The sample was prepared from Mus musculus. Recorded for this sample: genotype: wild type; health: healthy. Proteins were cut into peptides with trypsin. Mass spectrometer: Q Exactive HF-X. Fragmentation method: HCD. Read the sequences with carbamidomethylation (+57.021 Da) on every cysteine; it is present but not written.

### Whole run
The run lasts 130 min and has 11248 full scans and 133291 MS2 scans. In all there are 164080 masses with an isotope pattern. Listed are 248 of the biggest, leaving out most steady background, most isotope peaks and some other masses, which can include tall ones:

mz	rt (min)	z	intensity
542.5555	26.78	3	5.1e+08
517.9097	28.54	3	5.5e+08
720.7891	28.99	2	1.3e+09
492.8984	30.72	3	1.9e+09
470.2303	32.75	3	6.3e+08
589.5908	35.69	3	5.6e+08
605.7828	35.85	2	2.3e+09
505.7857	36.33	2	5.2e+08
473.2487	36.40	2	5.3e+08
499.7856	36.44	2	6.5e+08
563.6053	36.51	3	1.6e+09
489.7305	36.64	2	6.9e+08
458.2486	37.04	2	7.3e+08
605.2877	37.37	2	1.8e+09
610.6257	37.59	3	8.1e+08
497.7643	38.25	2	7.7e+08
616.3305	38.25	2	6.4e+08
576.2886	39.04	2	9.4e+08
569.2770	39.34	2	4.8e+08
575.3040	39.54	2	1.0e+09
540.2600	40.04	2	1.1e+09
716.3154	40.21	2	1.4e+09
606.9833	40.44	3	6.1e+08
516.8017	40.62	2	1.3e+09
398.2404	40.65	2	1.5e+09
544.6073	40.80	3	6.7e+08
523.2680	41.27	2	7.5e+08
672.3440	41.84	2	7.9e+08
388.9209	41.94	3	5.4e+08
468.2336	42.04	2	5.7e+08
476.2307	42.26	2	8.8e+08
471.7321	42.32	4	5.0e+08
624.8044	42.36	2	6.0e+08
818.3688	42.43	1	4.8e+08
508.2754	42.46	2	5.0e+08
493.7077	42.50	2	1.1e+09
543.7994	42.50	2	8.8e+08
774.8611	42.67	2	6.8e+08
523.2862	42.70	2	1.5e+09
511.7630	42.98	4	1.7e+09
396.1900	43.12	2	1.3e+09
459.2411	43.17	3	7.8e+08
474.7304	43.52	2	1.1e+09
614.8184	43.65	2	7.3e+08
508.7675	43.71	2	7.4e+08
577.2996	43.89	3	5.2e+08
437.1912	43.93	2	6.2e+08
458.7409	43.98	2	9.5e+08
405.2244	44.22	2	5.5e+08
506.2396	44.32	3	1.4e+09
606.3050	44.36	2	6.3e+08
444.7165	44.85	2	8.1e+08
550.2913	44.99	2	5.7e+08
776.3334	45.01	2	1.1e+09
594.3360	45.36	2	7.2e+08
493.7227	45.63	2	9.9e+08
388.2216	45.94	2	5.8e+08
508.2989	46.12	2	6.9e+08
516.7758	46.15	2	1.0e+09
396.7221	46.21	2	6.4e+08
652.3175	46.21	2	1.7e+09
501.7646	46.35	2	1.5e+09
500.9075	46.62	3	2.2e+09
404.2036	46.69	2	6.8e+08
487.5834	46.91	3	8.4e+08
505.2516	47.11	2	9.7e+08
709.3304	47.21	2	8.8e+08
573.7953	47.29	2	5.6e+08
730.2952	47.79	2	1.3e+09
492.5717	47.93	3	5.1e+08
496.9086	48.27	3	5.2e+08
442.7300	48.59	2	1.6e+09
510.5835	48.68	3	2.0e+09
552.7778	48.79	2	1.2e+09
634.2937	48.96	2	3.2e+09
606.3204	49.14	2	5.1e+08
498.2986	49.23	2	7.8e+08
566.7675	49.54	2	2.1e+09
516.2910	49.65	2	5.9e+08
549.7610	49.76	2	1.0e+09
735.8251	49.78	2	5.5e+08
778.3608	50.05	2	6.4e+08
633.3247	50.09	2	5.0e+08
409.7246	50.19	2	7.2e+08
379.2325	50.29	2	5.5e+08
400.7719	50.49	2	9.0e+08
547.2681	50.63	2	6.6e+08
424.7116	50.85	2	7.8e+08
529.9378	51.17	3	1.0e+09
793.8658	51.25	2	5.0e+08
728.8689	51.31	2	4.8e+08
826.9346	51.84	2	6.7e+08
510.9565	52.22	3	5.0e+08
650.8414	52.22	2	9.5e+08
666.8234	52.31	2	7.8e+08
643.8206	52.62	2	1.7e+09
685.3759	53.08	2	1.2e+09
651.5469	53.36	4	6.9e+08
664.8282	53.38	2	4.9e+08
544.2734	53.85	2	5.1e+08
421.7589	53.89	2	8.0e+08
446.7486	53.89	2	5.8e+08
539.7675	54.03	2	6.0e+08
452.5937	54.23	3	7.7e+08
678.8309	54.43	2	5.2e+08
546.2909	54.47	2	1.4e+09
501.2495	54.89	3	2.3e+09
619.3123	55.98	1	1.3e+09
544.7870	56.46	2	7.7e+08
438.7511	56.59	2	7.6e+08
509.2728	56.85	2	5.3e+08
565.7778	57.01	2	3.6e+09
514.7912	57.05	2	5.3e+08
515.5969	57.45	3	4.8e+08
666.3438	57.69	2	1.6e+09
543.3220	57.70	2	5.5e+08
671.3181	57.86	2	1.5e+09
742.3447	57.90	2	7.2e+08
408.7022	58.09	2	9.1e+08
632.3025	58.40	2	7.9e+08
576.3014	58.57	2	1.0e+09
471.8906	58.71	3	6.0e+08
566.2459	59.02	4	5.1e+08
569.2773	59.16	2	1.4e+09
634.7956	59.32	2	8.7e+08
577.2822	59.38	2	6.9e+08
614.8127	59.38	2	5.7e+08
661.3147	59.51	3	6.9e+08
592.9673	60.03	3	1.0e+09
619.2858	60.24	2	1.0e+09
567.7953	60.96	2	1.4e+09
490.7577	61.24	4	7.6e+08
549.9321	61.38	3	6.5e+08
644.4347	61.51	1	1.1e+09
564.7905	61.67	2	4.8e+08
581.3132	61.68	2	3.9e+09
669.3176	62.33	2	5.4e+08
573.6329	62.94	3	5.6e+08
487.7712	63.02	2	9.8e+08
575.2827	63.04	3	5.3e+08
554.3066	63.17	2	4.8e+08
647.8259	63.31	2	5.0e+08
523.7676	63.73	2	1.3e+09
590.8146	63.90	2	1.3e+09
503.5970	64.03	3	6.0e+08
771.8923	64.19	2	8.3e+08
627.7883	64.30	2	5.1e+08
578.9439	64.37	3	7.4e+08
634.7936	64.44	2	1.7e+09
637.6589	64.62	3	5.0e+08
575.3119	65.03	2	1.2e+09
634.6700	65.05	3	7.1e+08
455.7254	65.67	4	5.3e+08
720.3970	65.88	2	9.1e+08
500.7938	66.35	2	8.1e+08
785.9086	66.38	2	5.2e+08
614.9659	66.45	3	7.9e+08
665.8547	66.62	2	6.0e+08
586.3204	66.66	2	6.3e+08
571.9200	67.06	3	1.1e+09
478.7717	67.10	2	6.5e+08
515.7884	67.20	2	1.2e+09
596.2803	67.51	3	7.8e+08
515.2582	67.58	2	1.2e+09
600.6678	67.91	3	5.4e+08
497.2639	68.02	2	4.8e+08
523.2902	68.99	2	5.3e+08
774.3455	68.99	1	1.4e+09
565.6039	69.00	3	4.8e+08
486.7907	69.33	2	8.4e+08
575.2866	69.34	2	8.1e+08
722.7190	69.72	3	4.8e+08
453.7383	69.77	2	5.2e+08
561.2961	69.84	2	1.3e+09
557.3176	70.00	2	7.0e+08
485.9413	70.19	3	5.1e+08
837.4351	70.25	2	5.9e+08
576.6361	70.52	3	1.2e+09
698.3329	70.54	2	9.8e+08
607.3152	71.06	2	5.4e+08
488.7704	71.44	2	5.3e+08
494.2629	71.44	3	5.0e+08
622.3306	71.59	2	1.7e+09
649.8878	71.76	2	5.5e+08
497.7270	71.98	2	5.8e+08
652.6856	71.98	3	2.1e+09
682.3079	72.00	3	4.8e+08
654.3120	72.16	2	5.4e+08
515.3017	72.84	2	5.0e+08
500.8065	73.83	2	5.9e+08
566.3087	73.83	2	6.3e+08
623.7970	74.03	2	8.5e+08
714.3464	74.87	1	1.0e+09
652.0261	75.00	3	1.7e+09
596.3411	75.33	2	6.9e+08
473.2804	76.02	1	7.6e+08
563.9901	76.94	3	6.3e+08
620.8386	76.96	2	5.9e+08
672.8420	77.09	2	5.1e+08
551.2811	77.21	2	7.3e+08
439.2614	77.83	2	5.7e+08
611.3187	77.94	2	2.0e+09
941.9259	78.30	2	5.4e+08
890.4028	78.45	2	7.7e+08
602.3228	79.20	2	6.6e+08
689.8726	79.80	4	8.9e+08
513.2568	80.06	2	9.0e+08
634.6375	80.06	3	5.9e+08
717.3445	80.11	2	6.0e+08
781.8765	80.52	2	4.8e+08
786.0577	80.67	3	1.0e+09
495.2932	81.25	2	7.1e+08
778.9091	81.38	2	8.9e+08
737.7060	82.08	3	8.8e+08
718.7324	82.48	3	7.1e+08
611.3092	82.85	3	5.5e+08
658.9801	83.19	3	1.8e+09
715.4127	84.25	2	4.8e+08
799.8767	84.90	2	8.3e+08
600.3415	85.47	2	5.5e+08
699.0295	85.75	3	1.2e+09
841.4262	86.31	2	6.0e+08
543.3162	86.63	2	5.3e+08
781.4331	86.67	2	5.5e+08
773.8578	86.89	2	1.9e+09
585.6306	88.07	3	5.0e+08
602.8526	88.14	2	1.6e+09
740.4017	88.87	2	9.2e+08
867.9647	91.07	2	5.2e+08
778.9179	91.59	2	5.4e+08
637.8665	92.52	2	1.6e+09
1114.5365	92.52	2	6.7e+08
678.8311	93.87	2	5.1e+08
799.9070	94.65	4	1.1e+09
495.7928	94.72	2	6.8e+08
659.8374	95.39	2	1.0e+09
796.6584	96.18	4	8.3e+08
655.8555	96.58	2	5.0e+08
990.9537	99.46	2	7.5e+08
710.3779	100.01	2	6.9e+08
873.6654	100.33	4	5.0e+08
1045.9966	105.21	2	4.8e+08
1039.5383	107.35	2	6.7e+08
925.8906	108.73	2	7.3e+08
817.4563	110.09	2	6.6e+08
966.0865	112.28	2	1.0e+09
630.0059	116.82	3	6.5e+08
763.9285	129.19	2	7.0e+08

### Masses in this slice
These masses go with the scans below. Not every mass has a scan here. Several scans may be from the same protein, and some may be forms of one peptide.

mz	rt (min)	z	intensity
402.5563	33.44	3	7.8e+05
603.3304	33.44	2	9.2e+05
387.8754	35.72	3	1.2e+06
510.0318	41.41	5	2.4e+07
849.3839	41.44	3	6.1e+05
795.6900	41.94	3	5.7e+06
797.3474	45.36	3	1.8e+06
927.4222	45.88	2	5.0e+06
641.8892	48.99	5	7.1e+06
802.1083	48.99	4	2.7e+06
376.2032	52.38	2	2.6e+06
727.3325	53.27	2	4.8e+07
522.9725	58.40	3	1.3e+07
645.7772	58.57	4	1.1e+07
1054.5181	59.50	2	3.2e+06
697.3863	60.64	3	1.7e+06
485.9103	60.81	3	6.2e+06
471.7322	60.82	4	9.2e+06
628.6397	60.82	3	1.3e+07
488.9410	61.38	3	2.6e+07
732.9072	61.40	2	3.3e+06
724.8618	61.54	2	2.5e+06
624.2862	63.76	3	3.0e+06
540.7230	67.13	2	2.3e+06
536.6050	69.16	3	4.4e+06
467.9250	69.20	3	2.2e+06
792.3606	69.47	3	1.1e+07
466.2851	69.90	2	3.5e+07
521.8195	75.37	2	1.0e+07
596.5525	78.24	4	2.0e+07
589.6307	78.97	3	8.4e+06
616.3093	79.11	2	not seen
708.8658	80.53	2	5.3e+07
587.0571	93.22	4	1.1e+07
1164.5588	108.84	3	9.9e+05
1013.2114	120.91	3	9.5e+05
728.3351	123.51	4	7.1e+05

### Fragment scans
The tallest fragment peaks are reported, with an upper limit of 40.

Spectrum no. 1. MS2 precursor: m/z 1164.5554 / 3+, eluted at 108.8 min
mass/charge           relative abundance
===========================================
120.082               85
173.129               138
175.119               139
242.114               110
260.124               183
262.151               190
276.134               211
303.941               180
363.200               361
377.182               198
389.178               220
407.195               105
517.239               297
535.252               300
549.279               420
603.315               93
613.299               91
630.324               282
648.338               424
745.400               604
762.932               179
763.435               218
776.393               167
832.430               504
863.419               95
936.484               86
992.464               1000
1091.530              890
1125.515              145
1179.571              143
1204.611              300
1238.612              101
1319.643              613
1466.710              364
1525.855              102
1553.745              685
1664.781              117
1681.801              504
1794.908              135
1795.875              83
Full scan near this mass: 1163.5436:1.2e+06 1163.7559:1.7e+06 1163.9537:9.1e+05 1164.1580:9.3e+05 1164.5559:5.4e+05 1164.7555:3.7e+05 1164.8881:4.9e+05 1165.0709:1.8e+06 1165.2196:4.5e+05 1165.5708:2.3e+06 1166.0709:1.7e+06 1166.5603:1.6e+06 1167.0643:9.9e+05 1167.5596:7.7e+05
Fragment assignments:
b15: 1681.801
b6: 648.338
b5: 535.252
b5-H2O: 517.239
b6-H2O: 630.324
b4-H2O: 389.178
internal-FQ: 276.134
internal-TFQ: 377.182
y2: 262.151
b3: 260.124
b7: 776.393
b10: 1125.515
y1: 175.119
b15-NH3: 1664.781
b3-H2O: 242.114
b4: 407.195
b11: 1238.612
b8: 863.419
immonium F: 120.082
Assignment: SATFQIQSFDIVCSPVWTSRDRCCDIPSR selected as M+3 (confidence 90%)

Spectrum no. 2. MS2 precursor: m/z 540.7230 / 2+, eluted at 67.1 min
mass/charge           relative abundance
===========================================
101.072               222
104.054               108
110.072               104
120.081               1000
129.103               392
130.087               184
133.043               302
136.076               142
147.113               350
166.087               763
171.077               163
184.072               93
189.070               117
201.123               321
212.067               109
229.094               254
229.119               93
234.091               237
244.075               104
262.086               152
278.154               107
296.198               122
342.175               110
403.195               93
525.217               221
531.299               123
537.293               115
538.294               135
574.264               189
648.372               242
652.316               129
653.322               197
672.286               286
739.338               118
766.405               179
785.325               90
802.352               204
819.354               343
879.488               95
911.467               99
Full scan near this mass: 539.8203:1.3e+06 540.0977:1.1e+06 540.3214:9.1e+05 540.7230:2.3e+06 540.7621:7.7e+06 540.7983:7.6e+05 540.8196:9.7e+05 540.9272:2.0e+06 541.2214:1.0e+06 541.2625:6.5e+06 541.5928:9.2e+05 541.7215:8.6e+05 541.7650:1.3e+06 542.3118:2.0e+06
Fragment assignments:
immonium F: 120.081
y1-H2O: 129.103
y1: 147.113
y6: 819.354
a1: 133.043
y5: 672.286
a2: 234.091
y4: 525.217
y1-NH3: 130.087
b2: 262.086
immonium M: 104.054
y2: 278.154
b2-H2O: 244.075
Assignment: CTFFSCMK (confidence 90%)

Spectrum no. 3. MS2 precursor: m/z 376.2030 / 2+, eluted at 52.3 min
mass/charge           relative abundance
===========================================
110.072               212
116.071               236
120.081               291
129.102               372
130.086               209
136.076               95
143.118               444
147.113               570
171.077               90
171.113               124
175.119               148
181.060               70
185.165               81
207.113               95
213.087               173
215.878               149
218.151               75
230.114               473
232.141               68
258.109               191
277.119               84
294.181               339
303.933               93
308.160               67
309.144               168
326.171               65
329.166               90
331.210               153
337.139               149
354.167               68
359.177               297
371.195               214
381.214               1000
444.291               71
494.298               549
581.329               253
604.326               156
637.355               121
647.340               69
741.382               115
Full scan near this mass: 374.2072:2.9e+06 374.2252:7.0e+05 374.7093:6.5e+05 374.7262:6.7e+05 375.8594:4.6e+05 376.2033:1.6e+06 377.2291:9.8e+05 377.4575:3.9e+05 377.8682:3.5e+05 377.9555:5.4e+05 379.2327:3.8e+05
Fragment assignments:
y3: 381.214
y1: 147.113
y4: 494.298
a3: 230.114
y1-H2O: 129.102
b4: 371.195
y1-NH3: 130.086
b3: 258.109
immonium Y: 136.076
Assignment: GAELAYK (confidence 70%)

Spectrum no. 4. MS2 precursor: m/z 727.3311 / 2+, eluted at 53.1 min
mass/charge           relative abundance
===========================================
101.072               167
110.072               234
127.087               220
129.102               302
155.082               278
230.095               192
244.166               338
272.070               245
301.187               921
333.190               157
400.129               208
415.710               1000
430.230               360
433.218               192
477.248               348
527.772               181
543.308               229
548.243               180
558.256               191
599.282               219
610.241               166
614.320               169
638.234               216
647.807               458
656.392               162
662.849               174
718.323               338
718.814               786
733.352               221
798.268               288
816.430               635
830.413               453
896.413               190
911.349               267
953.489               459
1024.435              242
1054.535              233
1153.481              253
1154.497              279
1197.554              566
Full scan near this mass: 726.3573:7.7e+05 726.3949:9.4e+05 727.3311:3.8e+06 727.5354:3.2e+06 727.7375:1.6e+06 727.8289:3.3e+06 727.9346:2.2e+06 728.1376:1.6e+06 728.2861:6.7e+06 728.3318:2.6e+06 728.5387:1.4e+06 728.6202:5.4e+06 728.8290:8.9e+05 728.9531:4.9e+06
Fragment assignments:
y3: 301.187
precursor-NH3^2+: 718.814
y7: 816.430
y8: 953.489
y4: 430.230
y8^2+: 477.248
precursor-H2O^2+: 718.323
y2: 244.166
y1-H2O: 129.102
b6: 798.268
internal-GP: 155.082
b7: 911.349
b9: 1153.481
b2: 272.070
b8: 1024.435
immonium H: 110.072
y9: 1054.535
internal-GP-CO: 127.087
b5: 638.234
b3: 400.129
y9^2+: 527.772
immonium Q: 101.072
a5: 610.241
y6: 656.392
Assignment: CQ(-nh3)QTHCIIEGPK (confidence 55%); else CQQ(-nh3)THCIIEGPK (confidence 20%)
The doubt is over which residue is modified.

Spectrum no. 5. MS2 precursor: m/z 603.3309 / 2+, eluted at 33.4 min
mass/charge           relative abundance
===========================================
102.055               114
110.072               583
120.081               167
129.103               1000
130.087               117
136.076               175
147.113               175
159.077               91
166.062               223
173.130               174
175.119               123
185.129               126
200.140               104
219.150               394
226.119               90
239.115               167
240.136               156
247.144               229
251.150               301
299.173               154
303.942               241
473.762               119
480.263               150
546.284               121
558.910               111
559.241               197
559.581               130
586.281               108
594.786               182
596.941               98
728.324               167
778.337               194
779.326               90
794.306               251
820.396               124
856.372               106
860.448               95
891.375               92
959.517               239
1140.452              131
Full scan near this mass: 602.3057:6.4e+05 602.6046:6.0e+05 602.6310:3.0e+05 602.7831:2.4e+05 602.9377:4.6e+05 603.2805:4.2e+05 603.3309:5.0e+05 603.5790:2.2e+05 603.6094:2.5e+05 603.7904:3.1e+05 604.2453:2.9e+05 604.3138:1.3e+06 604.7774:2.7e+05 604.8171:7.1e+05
Fragment assignments:
y1-H2O: 129.103
a2: 219.150
y8: 959.517
b2: 247.144
y1: 147.113
immonium F: 120.081
y8^2+: 480.263
y1-NH3: 130.087
immonium E: 102.055
y5-NH3: 586.281
y7: 860.448
Assignment: FVVEKAEQQK (confidence 90%)

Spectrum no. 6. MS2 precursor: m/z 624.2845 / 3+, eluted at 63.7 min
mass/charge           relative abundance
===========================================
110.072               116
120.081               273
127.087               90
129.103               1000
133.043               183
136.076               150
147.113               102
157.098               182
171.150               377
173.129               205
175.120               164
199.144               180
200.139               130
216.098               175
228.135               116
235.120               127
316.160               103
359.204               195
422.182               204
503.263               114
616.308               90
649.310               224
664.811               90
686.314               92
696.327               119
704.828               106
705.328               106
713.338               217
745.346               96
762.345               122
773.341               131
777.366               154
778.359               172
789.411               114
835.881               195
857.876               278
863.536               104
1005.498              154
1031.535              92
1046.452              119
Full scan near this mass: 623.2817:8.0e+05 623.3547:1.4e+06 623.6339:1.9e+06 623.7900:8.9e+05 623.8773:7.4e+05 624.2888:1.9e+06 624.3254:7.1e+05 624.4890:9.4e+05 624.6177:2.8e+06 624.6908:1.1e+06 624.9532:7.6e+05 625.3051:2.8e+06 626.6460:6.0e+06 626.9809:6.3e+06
Fragment assignments:
a2: 129.103
y13^2+: 857.876
y5: 649.310
y11^2+: 713.338
y3: 422.182
immonium C(cam): 133.043
b2: 157.098
y1: 175.120
y6: 777.366
internal-VQ-CO: 200.139
internal-PH: 235.120
internal-VQ: 228.135
immonium H: 110.072
y11-NH3^2+ isotope: 705.328
y11-NH3^2+: 704.828
y10^2+: 664.811
Assignment: GVCEPHWEVQNISCR (confidence 99%)

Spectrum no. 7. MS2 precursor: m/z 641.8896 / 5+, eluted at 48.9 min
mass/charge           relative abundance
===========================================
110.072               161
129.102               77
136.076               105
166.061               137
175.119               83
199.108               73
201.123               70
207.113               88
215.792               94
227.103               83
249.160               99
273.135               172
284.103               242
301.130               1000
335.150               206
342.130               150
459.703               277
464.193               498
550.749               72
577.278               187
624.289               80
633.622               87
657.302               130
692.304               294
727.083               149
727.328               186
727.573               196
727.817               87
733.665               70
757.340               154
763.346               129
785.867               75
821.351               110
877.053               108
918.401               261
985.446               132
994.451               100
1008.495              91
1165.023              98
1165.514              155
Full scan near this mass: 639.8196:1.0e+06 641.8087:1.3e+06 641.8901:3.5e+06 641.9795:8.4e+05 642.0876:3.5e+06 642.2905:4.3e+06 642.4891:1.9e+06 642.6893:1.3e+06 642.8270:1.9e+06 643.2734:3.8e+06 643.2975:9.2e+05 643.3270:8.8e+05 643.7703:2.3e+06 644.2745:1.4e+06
Fragment assignments:
b2: 301.130
y3: 464.193
y5: 692.304
y7^2+: 459.703
y7: 918.401
y2: 335.150
y4: 577.278
a2: 273.135
immonium H: 110.072
internal-PED: 342.130
b20^3+: 763.346
y6: 821.351
b23^3+: 877.053
immonium Y: 136.076
y12-H2O^2+: 727.817
y1: 175.119
internal-PE: 227.103
b16^3+: 624.289
internal-PT: 199.108
Assignment: YHPTKENGGDRETFTHVCSAPEDIECR (confidence 90%)

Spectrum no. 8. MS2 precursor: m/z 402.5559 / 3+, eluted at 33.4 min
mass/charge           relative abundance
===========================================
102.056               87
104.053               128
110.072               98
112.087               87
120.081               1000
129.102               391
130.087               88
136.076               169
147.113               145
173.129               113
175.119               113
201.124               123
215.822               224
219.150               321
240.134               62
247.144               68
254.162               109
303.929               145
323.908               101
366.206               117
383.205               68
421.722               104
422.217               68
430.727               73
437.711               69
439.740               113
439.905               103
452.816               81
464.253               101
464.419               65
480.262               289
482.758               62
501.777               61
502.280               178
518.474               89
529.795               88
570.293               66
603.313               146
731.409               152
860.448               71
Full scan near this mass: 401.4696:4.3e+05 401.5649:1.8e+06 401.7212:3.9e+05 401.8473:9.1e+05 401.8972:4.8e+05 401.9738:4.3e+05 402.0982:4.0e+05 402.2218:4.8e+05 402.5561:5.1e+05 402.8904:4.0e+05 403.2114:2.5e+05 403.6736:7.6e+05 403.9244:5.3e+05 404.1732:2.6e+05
Same neutral mass as scan 5, at another charge and at about the same time. The peaks in common include that scan's b2, y1, y7 and y8^2+.
Fragment assignments:
immonium F: 120.081
y1-H2O: 129.102
a2: 219.150
y8^2+: 480.262
y6: 731.409
y5: 603.313
y1: 147.113
y6^2+: 366.206
y7-H2O^2+: 421.722
y9^2+: 529.795
y1-NH3: 130.087
immonium E: 102.056
y7^2+: 430.727
y7: 860.448
y7-NH3^2+: 422.217
b2: 247.144
Assignment: FVVEKAEQQK (confidence 99%)

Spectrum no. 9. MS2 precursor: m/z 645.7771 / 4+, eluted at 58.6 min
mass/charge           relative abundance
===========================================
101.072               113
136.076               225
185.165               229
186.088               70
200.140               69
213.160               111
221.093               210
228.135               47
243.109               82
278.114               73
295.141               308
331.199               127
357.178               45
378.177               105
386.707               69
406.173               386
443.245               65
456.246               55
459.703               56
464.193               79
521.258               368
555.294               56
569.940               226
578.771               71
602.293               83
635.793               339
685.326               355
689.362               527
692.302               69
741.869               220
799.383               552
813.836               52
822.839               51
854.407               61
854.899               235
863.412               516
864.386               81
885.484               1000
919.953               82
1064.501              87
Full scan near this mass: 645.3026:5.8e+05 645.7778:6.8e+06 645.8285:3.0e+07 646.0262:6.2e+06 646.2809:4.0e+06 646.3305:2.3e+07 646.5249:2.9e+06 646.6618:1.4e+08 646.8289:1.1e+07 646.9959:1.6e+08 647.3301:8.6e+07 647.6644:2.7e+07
Fragment assignments:
y3: 464.193
y5: 692.302
y7^2+: 459.703
b15-H2O^2+: 822.839
Assignment: EN(deam)GGDRETFTHVCSAPEDIECR (confidence 35%)

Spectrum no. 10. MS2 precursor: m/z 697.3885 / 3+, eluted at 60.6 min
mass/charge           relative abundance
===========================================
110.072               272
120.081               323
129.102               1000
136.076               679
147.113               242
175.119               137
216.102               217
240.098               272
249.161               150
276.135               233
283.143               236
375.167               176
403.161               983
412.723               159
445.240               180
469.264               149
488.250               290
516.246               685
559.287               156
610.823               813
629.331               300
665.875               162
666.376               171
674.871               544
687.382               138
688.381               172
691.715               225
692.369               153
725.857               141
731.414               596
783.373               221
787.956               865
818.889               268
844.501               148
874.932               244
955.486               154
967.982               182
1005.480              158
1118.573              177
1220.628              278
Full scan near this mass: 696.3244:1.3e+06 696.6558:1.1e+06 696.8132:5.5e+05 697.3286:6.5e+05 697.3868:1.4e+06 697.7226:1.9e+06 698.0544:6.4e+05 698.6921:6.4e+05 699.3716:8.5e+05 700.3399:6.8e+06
Fragment assignments:
y1-H2O: 129.102
b3: 403.161
y14^2+: 787.956
y11^2+: 610.823
b4: 516.246
immonium Y: 136.076
y13^2+: 731.414
y12^2+: 674.871
b5: 629.331
a4: 488.250
immonium H: 110.072
b2: 240.098
y1: 147.113
precursor-NH3^3+: 691.715
y4: 445.240
a3: 375.167
y7^2+: 412.723
y5: 559.287
y8^2+: 469.264
y15^2+: 844.501
y6: 687.382
Assignment: (pyro)-QQYIILKPGEIHKNPSNK (confidence 99%)

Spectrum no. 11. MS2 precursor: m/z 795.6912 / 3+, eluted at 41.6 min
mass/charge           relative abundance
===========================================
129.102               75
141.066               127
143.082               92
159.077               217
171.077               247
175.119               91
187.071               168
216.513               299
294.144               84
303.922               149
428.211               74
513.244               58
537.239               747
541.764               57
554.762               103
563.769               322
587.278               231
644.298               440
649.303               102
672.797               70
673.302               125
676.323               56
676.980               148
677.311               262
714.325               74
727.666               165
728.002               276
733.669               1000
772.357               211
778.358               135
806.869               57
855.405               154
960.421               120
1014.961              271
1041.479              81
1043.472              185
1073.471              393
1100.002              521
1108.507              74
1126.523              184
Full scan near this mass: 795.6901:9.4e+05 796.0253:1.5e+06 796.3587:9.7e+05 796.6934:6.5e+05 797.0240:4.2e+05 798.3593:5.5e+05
Fragment assignments:
y22^3+: 733.669
y10^2+: 537.239
y22^2+: 1100.002
y6: 644.298
y10: 1073.471
y20^2+: 1014.961
internal-P(ox)G: 171.077
y5: 587.278
a2: 159.077
y7: 772.357
y21^2+: 1043.472
b2: 187.071
y9: 960.421
internal-P(ox)G-CO: 143.082
y1: 175.119
y5^2+: 294.144
b11: 1041.479
y13^2+: 672.797
Assignment: GEP(ox)GP(ox)GGRPGFP(ox)GTP(ox)GMQGP(ox)P(ox)GER (confidence 20%); else GEP(ox)GPGGRP(ox)GFP(ox)GTP(ox)GMQGP(ox)P(ox)GER (confidence 20%)
The doubt is over which residue is modified.

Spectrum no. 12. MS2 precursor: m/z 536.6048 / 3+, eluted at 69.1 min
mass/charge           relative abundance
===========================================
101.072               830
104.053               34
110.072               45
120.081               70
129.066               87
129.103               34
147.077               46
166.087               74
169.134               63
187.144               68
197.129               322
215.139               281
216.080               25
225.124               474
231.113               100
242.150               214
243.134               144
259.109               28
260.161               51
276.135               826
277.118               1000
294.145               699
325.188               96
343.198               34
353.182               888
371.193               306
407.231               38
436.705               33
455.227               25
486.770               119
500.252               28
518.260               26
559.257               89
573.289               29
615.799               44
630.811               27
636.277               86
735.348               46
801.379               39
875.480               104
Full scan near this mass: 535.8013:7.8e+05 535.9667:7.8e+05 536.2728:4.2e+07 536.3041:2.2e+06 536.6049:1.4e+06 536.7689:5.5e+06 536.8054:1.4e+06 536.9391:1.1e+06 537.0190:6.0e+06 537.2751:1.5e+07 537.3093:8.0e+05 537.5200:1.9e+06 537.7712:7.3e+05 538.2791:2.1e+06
Fragment assignments:
b4^2+: 243.134
b2-H2O: 231.113
immonium F: 120.081
immonium H: 110.072
y10^2+: 630.811
Assignment: FTVHYEHGFTITR (confidence 60%)
Likely also present: TLDKDPMLLSGTHVMEGSGR [z=4] - b2 215.139, b5 573.289, y6 636.277, y7 735.348, b7 801.379

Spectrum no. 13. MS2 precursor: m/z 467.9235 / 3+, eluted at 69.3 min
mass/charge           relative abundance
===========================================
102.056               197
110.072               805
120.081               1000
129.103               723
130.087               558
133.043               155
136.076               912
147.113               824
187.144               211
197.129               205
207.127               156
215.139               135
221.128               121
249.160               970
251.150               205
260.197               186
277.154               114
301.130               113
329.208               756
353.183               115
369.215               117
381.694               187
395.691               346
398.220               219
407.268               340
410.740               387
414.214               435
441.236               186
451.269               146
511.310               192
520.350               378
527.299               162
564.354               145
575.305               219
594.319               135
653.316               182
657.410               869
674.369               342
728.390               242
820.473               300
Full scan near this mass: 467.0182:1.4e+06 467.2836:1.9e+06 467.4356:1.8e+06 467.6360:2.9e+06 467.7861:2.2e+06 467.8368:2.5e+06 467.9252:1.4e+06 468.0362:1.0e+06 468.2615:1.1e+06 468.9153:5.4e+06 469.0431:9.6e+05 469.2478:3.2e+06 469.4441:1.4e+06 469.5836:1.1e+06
Fragment assignments:
y1: 147.113
y1-H2O: 129.103
y1-NH3: 130.087
y6: 674.369
b6: 728.390
y5: 575.305
a2: 187.144
b2-H2O: 197.129
immonium E: 102.056
y2: 260.197
b2: 215.139
y10^2+: 594.319
Assignment: TLRVEEVEDAIK (confidence 90%)
Likely also present: LYHLFLK [z=2] - b2 277.154, y3 407.268, b3 414.214, y4 520.350, b4 527.299, y5 657.410, y6 820.473

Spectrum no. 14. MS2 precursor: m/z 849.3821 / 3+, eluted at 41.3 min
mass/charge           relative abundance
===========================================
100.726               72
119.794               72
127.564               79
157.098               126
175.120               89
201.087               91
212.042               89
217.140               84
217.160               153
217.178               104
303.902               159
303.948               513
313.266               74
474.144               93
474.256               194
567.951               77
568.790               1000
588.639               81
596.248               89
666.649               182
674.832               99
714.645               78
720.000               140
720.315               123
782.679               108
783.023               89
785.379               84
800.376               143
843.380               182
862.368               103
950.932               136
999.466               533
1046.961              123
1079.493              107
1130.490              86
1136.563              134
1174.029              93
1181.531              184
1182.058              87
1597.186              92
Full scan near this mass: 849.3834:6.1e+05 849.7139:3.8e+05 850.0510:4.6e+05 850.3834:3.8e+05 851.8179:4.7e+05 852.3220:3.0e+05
Fragment assignments:
y9^2+: 568.790
y17^2+: 999.466
precursor-H2O^3+: 843.380
y13^2+: 800.376
y16^2+: 950.932
y9: 1136.563
y18^2+: 1079.493
y11^2+: 674.832
b2: 201.087
y1: 175.120
Assignment: EASTCPDVSHNPDPCSLNPHRR (confidence 90%)

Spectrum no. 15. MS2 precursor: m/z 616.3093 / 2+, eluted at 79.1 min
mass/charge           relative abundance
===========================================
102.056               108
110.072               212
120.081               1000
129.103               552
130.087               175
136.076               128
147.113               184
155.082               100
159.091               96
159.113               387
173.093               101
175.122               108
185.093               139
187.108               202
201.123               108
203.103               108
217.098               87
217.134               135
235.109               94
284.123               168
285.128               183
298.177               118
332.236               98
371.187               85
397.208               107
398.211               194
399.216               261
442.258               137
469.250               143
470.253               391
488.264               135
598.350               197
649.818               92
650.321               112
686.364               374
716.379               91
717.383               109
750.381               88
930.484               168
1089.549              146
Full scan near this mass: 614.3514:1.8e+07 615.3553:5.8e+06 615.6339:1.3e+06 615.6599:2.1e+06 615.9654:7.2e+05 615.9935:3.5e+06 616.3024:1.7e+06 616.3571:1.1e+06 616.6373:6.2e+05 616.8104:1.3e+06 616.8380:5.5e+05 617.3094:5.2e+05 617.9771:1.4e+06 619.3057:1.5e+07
Fragment assignments:
immonium F: 120.081
y1-H2O: 129.103
a2: 159.113
y5: 686.364
b2: 187.108
y1: 147.113
y1-NH3: 130.087
b3-H2O: 284.123
y7: 930.484
immonium W: 159.091
Assignment: SVDPFPWQQK (confidence 90%)

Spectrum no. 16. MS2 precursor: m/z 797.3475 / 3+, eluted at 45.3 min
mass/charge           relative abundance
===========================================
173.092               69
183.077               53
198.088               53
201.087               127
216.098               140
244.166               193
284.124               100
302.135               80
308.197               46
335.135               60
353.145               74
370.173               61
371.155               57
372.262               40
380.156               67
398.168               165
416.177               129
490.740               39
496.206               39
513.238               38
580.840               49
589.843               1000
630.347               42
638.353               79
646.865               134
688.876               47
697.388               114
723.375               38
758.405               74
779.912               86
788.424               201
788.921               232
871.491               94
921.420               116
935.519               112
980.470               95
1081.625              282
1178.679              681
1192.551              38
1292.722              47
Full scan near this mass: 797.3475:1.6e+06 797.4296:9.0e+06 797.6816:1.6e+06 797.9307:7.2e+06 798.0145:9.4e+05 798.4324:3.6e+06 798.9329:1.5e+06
Relative to scan 14, this peptide measures about 156.10 Da lighter. The peaks in common include scan 14's b2. Shifted by that mass, divided by the ion's charge: scan 14's y9 to 980.470 (y8 here), y9^2+ to 490.740 (y8^2+ here), y17^2+ to 921.420 (y16^2+ here).
Fragment assignments:
b2: 201.087
y16^2+: 921.420
y8: 980.470
a2: 173.092
b4-H2O: 371.155
b2-H2O: 183.077
y8^2+: 490.740
y10: 1192.551
Assignment: EASTCPDVSHNPDPCSLNPHR (confidence 60%)
Likely also present: EATNPPIIQEEKPK [z=2] - y2 244.166, b3 302.135, y3 372.262, b4 416.177, y5 630.347, y6 758.405, y7 871.491, y9 1081.625, y10 1178.679, y11 1292.722

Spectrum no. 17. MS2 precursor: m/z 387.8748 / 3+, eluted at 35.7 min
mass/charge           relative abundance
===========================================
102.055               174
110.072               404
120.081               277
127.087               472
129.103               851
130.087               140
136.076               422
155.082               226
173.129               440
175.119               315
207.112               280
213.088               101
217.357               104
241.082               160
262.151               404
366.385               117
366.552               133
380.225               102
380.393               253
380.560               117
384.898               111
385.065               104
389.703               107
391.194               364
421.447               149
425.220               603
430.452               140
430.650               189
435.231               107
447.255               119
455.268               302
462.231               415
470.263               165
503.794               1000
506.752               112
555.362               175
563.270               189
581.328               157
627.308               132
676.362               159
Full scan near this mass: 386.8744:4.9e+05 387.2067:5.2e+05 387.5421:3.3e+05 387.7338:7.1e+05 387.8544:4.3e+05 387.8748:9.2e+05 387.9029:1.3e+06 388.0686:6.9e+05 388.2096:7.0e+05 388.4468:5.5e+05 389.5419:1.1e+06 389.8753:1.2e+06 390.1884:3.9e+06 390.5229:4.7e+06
Fragment assignments:
y4: 462.231
y2: 262.151
y3: 391.194
y1: 175.119
a1: 102.055
b2-H2O: 241.082
y6: 676.362
b5-H2O: 581.328
Assignment: EEVKLTAESR (confidence 99%)

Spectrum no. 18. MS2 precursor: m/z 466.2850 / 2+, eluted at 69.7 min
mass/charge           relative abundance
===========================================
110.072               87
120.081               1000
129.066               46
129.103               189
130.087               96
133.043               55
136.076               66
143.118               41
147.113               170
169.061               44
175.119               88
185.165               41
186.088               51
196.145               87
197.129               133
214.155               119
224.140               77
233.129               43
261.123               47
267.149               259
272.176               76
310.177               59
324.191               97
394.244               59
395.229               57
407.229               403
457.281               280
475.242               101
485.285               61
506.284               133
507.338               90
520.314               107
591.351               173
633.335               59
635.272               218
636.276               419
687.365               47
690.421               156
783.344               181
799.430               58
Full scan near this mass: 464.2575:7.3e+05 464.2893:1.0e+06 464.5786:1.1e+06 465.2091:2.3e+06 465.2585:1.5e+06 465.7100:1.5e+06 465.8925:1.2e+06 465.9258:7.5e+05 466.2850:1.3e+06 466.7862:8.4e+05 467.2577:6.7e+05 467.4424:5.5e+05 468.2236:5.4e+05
Fragment assignments:
y3: 407.229
precursor-H2O^2+: 457.281
y1-H2O: 129.103
y5: 591.351
y1: 147.113
y6: 690.421
a2: 214.155
y4: 520.314
b3-NH3: 324.191
y1-NH3: 130.087
b2-H2O: 224.140
immonium Y: 136.076
y2: 310.177
b4-H2O: 394.244
b4-NH3: 395.229
Assignment: QLVALPYK (confidence 99%)

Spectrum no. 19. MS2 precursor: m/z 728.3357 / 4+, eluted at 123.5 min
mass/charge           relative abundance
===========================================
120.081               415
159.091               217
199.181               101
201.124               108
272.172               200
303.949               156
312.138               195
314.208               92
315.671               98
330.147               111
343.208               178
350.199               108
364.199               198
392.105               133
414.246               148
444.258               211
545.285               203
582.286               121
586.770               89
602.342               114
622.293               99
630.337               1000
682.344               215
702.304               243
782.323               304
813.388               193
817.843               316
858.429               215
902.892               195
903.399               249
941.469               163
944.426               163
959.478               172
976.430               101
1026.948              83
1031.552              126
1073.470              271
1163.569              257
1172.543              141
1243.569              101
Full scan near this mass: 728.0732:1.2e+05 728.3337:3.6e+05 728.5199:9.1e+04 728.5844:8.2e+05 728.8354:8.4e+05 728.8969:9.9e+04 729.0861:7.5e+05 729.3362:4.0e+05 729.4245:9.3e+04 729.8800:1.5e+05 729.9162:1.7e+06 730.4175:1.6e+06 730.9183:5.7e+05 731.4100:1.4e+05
Fragment assignments:
b5: 630.337
immonium F: 120.081
y14^2+: 817.843
y13^2+: 782.323
y9: 1073.470
b10: 1163.569
y16^2+ isotope: 903.399
y12^2+: 702.304
immonium W: 159.091
y6: 682.344
b7: 858.429
b4: 444.258
y5: 545.285
y2: 272.172
b6^2+: 364.199
y16^2+: 902.892
internal-PMT-H2O: 312.138
y7: 813.388
y3: 343.208
b8: 959.478
b8-H2O: 941.469
y8: 944.426
y4: 414.246
y10: 1172.543
internal-ACC: 392.105
b10^2+: 582.286
a5: 602.342
internal-PMT: 330.147
internal-SL: 201.124
y17^2+: 976.430
y11: 1243.569
y11^2+: 622.293
b5^2+: 315.671
y10^2+: 586.770
y18^2+: 1026.948
Assignment: RSSLWPMTFGLACCAVEMMHMAAPR (confidence 99%)

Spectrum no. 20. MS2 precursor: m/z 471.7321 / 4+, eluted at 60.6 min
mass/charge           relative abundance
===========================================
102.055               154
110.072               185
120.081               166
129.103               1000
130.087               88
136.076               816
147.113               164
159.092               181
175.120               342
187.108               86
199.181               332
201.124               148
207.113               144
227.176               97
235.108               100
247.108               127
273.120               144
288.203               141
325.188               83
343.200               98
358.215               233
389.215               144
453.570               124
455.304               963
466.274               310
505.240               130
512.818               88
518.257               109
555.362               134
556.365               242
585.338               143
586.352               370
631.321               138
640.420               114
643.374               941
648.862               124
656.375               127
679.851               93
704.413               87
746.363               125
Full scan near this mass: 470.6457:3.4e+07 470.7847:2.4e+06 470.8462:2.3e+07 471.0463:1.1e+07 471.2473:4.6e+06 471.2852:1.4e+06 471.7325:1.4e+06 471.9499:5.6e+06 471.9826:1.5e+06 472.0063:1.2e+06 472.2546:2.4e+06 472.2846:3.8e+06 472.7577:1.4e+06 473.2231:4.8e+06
Fragment assignments:
immonium Y: 136.076
y1: 175.120
immonium F: 120.081
immonium E: 102.055
y3: 389.215
y2-NH3: 273.120
y6: 746.363
y4: 518.257
Assignment: YKTPDEEFKEVEVDR (confidence 90%)

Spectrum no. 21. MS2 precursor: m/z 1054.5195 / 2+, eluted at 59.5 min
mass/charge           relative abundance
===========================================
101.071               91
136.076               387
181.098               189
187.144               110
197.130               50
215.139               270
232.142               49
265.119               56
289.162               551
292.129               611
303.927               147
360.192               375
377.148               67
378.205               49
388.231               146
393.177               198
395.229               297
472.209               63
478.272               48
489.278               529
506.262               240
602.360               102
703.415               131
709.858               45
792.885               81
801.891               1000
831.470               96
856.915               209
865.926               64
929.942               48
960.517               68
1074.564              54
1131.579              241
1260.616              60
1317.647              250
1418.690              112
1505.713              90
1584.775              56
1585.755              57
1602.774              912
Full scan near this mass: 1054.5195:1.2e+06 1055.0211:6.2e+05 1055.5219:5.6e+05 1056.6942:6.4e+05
Fragment assignments:
y16^2+: 801.891
y16: 1602.774
internal-YQ: 292.129
y3: 289.162
y5: 489.278
immonium Y: 136.076
b3-H2O: 360.192
b2: 215.139
y13: 1317.647
y11: 1131.579
b4: 506.262
y17-H2O^2+: 856.915
internal-TYQ: 393.177
y4: 388.231
y7: 703.415
y14: 1418.690
a2: 187.144
y6: 602.360
y8: 831.470
immonium Q: 101.071
y15: 1505.713
y16-H2O^2+: 792.885
y9: 960.517
y17^2+: 865.926
y12: 1260.616
y16-NH3: 1585.755
y16-H2O: 1584.775
internal-TY: 265.119
y10: 1074.564
b2-H2O: 197.130
y2: 232.142
b3: 378.205
y14^2+: 709.858
Assignment: ITYQPSTGEGNEQTITVGGR (confidence 99%)

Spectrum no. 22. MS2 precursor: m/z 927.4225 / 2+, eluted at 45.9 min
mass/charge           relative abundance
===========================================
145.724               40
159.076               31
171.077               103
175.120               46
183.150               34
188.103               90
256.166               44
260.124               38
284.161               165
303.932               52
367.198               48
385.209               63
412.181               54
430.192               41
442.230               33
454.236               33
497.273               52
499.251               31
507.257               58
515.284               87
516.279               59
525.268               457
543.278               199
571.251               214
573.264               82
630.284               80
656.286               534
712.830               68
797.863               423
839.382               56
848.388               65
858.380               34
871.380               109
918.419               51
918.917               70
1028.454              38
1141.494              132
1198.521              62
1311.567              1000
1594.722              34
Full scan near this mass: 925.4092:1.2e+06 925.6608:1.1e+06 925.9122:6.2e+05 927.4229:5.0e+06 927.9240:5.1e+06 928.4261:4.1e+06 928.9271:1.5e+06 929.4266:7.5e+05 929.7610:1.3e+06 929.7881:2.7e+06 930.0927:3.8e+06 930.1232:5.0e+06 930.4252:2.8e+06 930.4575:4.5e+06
Fragment assignments:
y13: 1311.567
y13^2+: 656.286
b6-H2O: 525.268
y16^2+: 797.863
y11^2+: 571.251
b6: 543.278
internal-P(ox)GL: 284.161
y11: 1141.494
internal-P(ox)G: 171.077
a6: 515.284
y5: 573.264
y6: 630.284
precursor-NH3^2+: 918.917
y14^2+: 712.830
y17^2+: 848.388
internal-TP(ox)GL: 385.209
y12: 1198.521
y17-H2O^2+: 839.382
b5-H2O: 412.181
precursor-H2O^2+: 918.419
y1: 175.120
b5: 430.192
b3: 260.124
y10: 1028.454
y8: 858.380
y16: 1594.722
b2: 159.076
Assignment: TGTP(ox)GLP(ox)GP(ox)P(ox)GPMGP(ox)P(ox)GDR (confidence 70%)

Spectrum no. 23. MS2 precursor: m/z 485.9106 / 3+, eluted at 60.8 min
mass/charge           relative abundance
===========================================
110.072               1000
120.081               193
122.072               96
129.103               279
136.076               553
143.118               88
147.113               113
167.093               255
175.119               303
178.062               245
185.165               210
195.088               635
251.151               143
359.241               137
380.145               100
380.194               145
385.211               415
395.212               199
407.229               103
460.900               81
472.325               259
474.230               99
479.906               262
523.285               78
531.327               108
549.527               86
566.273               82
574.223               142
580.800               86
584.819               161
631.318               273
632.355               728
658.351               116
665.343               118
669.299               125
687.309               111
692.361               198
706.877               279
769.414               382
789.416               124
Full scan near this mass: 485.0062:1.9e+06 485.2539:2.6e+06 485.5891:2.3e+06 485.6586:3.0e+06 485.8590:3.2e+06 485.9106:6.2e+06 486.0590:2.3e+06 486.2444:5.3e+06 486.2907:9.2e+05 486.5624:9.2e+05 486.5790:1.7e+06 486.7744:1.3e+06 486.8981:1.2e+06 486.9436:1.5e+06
Fragment assignments:
immonium H: 110.072
y5: 632.355
b2: 195.088
immonium Y: 136.076
y6^2+: 385.211
y6: 769.414
y1: 175.119
y10^2+: 631.318
precursor-H2O^3+: 479.906
y4: 472.325
a2: 167.093
b5: 574.223
y3: 359.241
b6-H2O: 669.299
b6: 687.309
internal-TDY: 380.145
y9^2+: 580.800
y8^2+: 523.285
Assignment: GHTDYIHCLALR (confidence 99%)
Likely also present: IHEWVPPSTPYK [z=3] - y1 147.113, b2 251.151, b3 380.194, y3 407.229, b4 566.273, b5 665.343, y6 692.361, y7 789.416

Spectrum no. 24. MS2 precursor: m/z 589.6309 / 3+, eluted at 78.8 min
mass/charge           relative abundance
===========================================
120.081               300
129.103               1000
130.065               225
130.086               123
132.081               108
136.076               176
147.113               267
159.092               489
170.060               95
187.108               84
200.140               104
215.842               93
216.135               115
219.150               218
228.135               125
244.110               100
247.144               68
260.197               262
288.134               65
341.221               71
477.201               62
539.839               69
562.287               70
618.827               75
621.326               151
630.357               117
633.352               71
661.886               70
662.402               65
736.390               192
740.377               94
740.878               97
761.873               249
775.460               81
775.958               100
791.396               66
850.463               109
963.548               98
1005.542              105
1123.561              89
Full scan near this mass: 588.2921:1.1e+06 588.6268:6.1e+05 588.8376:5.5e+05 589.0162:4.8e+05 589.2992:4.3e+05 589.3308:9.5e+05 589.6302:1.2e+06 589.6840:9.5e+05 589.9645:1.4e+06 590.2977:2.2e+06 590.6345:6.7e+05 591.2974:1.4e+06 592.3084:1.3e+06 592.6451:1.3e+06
Fragment assignments:
y1-H2O: 129.103
immonium W: 159.092
y1: 147.113
y2: 260.197
y6: 736.390
immonium Y: 136.076
y5-H2O: 621.326
y1-NH3: 130.086
y13^2+ isotope: 740.878
y13^2+: 740.377
y10: 1123.561
y11^2+: 618.827
y10^2+: 562.287
b2: 288.134
internal-PTYD: 477.201
Assignment: WTGWLDSGKPTYDIK (confidence 90%)

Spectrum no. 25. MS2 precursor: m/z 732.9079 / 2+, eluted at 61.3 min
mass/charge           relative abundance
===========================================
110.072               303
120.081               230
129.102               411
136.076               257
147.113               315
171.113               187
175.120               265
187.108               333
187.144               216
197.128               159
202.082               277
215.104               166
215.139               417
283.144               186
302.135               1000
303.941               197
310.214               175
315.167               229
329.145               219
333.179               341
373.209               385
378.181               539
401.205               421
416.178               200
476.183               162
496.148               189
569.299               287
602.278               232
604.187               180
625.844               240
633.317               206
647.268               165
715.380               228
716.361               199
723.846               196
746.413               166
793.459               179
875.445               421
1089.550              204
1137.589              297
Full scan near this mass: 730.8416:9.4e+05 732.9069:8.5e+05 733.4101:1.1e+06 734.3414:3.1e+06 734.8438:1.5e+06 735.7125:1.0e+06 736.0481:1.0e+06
Fragment assignments:
b2: 215.139
y1-H2O: 129.102
y1: 147.113
y10: 1137.589
y10^2+: 569.299
y11^2+: 625.844
immonium F: 120.081
a2: 187.144
y7: 793.459
b3-H2O: 310.214
b2-H2O: 197.128
Assignment: LTITQDGNKFTVK (confidence 90%)

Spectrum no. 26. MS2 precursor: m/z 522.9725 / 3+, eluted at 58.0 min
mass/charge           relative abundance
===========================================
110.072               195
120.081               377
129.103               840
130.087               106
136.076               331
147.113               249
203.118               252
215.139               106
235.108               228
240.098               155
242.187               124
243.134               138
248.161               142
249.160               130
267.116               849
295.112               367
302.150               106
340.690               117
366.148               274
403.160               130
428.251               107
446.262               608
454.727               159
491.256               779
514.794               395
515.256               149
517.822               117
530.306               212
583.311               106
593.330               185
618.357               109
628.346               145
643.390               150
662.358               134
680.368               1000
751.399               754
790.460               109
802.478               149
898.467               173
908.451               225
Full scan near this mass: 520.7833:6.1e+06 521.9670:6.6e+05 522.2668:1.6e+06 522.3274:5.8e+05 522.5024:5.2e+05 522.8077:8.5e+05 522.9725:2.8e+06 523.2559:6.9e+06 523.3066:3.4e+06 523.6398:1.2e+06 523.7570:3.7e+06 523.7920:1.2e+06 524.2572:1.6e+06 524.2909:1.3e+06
Fragment assignments:
y6: 680.368
y1-H2O: 129.103
immonium Y: 136.076
y1: 147.113
immonium H: 110.072
b2-NH3: 240.098
b4-H2O: 515.256
b5-H2O: 628.346
y6-H2O: 662.358
b3-NH3: 403.160
y9^2+: 517.822
y6^2+: 340.690
y7-H2O: 790.460
y1-NH3: 130.087
Assignment: QQYIILKPGEIHK (confidence 90%)
Likely also present: M(ox)FASFPTTK [z=2] - y2 248.161, b2 295.112, b3 366.148, y4 446.262, y5 593.330, y7 751.399, y8 898.467

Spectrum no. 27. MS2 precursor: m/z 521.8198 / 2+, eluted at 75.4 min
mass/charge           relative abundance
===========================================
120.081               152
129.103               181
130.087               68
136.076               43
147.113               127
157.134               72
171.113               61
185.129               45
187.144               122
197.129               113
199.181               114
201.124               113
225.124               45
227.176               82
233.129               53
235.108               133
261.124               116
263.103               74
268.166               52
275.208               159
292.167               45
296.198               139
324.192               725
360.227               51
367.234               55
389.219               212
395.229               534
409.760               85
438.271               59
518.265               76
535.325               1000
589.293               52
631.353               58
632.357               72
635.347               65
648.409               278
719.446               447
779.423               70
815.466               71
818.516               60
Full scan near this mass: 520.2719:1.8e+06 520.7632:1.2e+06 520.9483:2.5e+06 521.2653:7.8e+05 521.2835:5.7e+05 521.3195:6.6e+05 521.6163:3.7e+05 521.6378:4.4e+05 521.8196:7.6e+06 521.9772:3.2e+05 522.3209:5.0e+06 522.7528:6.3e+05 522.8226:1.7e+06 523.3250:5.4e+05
Fragment assignments:
y4: 535.325
b3: 324.192
b4: 395.229
y6: 719.446
y5: 648.409
internal-PYK: 389.219
y1-H2O: 129.103
y2: 275.208
a3: 296.198
y1: 147.113
internal-PY: 261.124
a2: 197.129
y7^2+: 409.760
internal-AL-CO: 157.134
y1-NH3: 130.087
internal-VA: 171.113
y7: 818.516
y3: 438.271
a4: 367.234
internal-PY-CO: 233.129
y4^2+: 268.166
y6^2+: 360.227
b2: 225.124
internal-AL: 185.129
internal-YK: 292.167
immonium Y: 136.076
Assignment: (pyro)-QLVALPYKK (confidence 99%)

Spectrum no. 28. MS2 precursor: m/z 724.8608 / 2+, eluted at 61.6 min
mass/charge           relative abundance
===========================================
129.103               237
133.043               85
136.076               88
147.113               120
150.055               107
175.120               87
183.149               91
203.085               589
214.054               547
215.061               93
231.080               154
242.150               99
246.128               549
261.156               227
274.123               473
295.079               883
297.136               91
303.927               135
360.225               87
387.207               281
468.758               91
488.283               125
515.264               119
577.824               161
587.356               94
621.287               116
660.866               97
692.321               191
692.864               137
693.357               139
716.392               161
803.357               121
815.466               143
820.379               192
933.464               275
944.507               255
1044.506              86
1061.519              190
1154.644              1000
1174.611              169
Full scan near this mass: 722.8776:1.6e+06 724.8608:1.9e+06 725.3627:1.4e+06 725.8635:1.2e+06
Fragment assignments:
y10: 1154.644
b2: 295.079
y8: 944.507
y1-H2O: 129.103
y2: 261.156
y6: 716.392
y10^2+: 577.824
b2-CH4SO: 231.080
y7: 815.466
precursor-CH4SO^2+: 692.864
y4: 488.283
y1: 147.113
y5: 587.356
y3: 360.225
Assignment: M(ox)M(ox)PIEVEVQVNK (confidence 99%)
Likely also present: CLLQIQASSGENK [z=2] - b2 274.123, b3 387.207, b4 515.264, y6 621.287, y7 692.321, y8 820.379, y9 933.464, y10 1061.519, y11 1174.611

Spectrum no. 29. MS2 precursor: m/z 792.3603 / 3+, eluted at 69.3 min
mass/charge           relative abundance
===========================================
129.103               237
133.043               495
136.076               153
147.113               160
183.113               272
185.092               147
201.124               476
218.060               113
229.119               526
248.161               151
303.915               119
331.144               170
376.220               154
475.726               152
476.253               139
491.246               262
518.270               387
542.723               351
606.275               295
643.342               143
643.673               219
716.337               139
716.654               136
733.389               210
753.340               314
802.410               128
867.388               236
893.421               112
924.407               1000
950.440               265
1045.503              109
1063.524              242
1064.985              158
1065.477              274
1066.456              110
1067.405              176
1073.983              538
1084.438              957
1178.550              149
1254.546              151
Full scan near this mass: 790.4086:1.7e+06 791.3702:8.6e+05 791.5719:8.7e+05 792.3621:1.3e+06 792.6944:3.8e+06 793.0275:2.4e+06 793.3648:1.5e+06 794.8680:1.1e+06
Fragment assignments:
y8: 924.407
y9: 1084.438
y19^2+: 1073.983
b2: 229.119
immonium C(cam): 133.043
a2: 201.124
y9^2+: 542.723
y6: 753.340
y5: 606.275
y19-NH3^2+: 1065.477
y4: 491.246
y1-H2O: 129.103
y7: 867.388
y9-NH3: 1067.405
internal-CGL: 331.144
y1: 147.113
y19-H2O^2+: 1064.985
y3: 376.220
immonium Y: 136.076
y11: 1254.546
y2: 248.161
b11: 1178.550
internal-PS: 185.092
internal-PSYK: 476.253
internal-CG: 218.060
Assignment: LDPSYKGTVCGLCGNFDDQTK (confidence 99%)

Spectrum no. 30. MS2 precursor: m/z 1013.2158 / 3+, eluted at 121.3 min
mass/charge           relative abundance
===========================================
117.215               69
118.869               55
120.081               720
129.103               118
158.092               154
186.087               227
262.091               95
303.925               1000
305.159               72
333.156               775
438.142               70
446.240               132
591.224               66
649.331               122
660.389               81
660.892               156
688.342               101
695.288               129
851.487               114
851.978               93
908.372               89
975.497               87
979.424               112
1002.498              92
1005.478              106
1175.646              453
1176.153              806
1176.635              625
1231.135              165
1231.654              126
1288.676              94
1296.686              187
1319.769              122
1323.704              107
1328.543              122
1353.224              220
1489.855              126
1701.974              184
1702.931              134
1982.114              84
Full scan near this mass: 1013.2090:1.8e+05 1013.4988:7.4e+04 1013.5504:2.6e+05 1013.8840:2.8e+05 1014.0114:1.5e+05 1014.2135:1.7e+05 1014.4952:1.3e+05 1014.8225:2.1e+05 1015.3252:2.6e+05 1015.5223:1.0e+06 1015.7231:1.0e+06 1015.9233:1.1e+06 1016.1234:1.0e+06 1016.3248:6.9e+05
Fragment assignments:
y21^2+ isotope: 1176.153
b3: 333.156
immonium F: 120.081
y21^2+: 1175.646
b2: 186.087
y24^2+: 1353.224
y23^2+: 1296.686
y15: 1701.974
a2: 158.092
b4: 446.240
internal-PTAELH: 649.331
y11: 1319.769
y15^2+: 851.487
b6: 688.342
y11^2+: 660.389
a3: 305.159
Assignment: NAFINQPTAELHPN(deam)GLPPSYTIILLFR (confidence 85%)

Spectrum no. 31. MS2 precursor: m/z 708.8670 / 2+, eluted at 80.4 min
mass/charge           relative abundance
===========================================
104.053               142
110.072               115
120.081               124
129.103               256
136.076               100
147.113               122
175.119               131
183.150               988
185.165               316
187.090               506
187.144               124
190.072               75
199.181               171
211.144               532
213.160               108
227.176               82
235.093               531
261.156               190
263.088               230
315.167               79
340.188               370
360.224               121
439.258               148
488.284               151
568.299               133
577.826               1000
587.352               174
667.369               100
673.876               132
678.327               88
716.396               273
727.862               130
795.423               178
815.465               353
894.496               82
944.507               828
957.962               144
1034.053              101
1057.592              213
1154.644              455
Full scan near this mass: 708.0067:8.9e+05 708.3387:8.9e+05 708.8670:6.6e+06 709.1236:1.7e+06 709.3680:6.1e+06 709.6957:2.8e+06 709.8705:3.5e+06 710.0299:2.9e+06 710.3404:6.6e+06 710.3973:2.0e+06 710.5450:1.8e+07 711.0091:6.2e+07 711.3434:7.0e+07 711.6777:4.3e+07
Against scan 28, the neutral mass is about 31.99 Da lighter. Shared peaks include that scan's y3, y4, y5, y6, y7, y8, y10 and y10^2+. Moved by the same mass: that scan's b2 to 263.088.
Fragment assignments:
y10^2+: 577.826
internal-PI-CO: 183.150
y8: 944.507
internal-PI: 211.144
a2: 235.093
y10: 1154.644
internal-PIE: 340.188
y7: 815.465
y6: 716.396
y1-H2O: 129.103
b2: 263.088
y9: 1057.592
y2: 261.156
y5: 587.352
y4: 488.284
internal-PIEV: 439.258
immonium M: 104.053
internal-PIEVE: 568.299
y1: 147.113
y3: 360.224
internal-PIEVEV: 667.369
Assignment: MMPIEVEVQVNK (confidence 99%)

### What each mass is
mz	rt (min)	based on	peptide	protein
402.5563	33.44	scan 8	FVVEKAEQQK	Phb1
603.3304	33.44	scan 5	FVVEKAEQQK	Phb1
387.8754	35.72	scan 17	EEVKLTAESR	Lmod1
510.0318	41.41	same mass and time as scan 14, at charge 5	EASTCPDVSHNPDPCSLNPHRR	Muc2
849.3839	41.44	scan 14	EASTCPDVSHNPDPCSLNPHRR	Muc2
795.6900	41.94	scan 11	GEP(ox)GP(ox)GGRPGFP(ox)GTP(ox)GMQGP(ox)P(ox)GER (only a guess)	Col12a1, if the peptide is right
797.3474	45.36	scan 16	EASTCPDVSHNPDPCSLNPHR (uncertain)	Muc2, if the peptide is right
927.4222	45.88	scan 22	TGTP(ox)GLP(ox)GP(ox)P(ox)GPMGP(ox)P(ox)GDR (uncertain)	Col12a1, if the peptide is right
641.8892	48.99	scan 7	YHPTKENGGDRETFTHVCSAPEDIECR	Muc2
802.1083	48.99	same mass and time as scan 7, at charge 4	YHPTKENGGDRETFTHVCSAPEDIECR	Muc2
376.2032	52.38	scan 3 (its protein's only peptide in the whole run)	GAELAYK (uncertain)	Ano8, if the peptide is right (rests on one peptide)
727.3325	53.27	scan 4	CQ(-nh3)QTHCIIEGPK (uncertain)	Muc2, if the peptide is right
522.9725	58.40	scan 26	QQYIILKPGEIHK	Muc2
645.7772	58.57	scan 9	EN(deam)GGDRETFTHVCSAPEDIECR (only a guess)	Muc2, if the peptide is right
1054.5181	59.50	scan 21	ITYQPSTGEGNEQTITVGGR	Col12a1
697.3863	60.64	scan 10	(pyro)-QQYIILKPGEIHKNPSNK	Muc2
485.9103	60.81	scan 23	GHTDYIHCLALR	Thoc6
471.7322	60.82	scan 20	YKTPDEEFKEVEVDR	Col12a1
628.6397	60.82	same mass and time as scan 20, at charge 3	YKTPDEEFKEVEVDR	Col12a1
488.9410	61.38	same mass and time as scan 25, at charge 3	LTITQDGNKFTVK	Fabp2
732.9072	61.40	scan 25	LTITQDGNKFTVK	Fabp2
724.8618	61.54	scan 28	M(ox)M(ox)PIEVEVQVNK	Muc2
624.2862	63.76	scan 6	GVCEPHWEVQNISCR	Muc2
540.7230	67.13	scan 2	CTFFSCMK	Muc2
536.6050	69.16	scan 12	FTVHYEHGFTITR (uncertain)	Sntb2, if the peptide is right
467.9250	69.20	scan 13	TLRVEEVEDAIK	Limk2
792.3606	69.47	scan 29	LDPSYKGTVCGLCGNFDDQTK	Muc2
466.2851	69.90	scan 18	QLVALPYK	Muc2
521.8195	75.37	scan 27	(pyro)-QLVALPYKK	Muc2
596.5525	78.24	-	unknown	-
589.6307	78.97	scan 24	WTGWLDSGKPTYDIK	Muc2
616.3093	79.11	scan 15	SVDPFPWQQK	Limk2
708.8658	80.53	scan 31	MMPIEVEVQVNK	Muc2
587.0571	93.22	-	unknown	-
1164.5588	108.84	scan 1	SATFQIQSFDIVCSPVWTSRDRCCDIPSR selected as M+3	Col12a1
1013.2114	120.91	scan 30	NAFINQPTAELHPN(deam)GLPPSYTIILLFR	Col12a1
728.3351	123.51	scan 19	RSSLWPMTFGLACCAVEMMHMAAPR	Ndufs7

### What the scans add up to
- Scans 1, 20, 21 and 30: 4 peptides of Collagen alpha-1(XII) chain (Col12a1, Q60847). These scans cover residues 1600-1614, 1787-1806, 2560-2586 and 2700-2728 of its 3120 residues. Scans 11 and 22 may belong here too.
- Scans 2, 6, 7, 10, 14, 18, 24, 26, 27, 28, 29 and 31: 11 peptides of Mucin-2 (Muc2, Q80Z19). These scans cover residues 978-998, 1021-1042, 1307-1333, 2877-2891, 2900-2914, 3956-3976 and 4398-4423 of its 4576 residues. Scans 4, 9 and 16 may belong here too.
- Scans 13 and 15: 2 peptides of LIM domain kinase 2 (Limk2, O54785). These scans cover residues 214-225 and 419-428 of its 638 residues.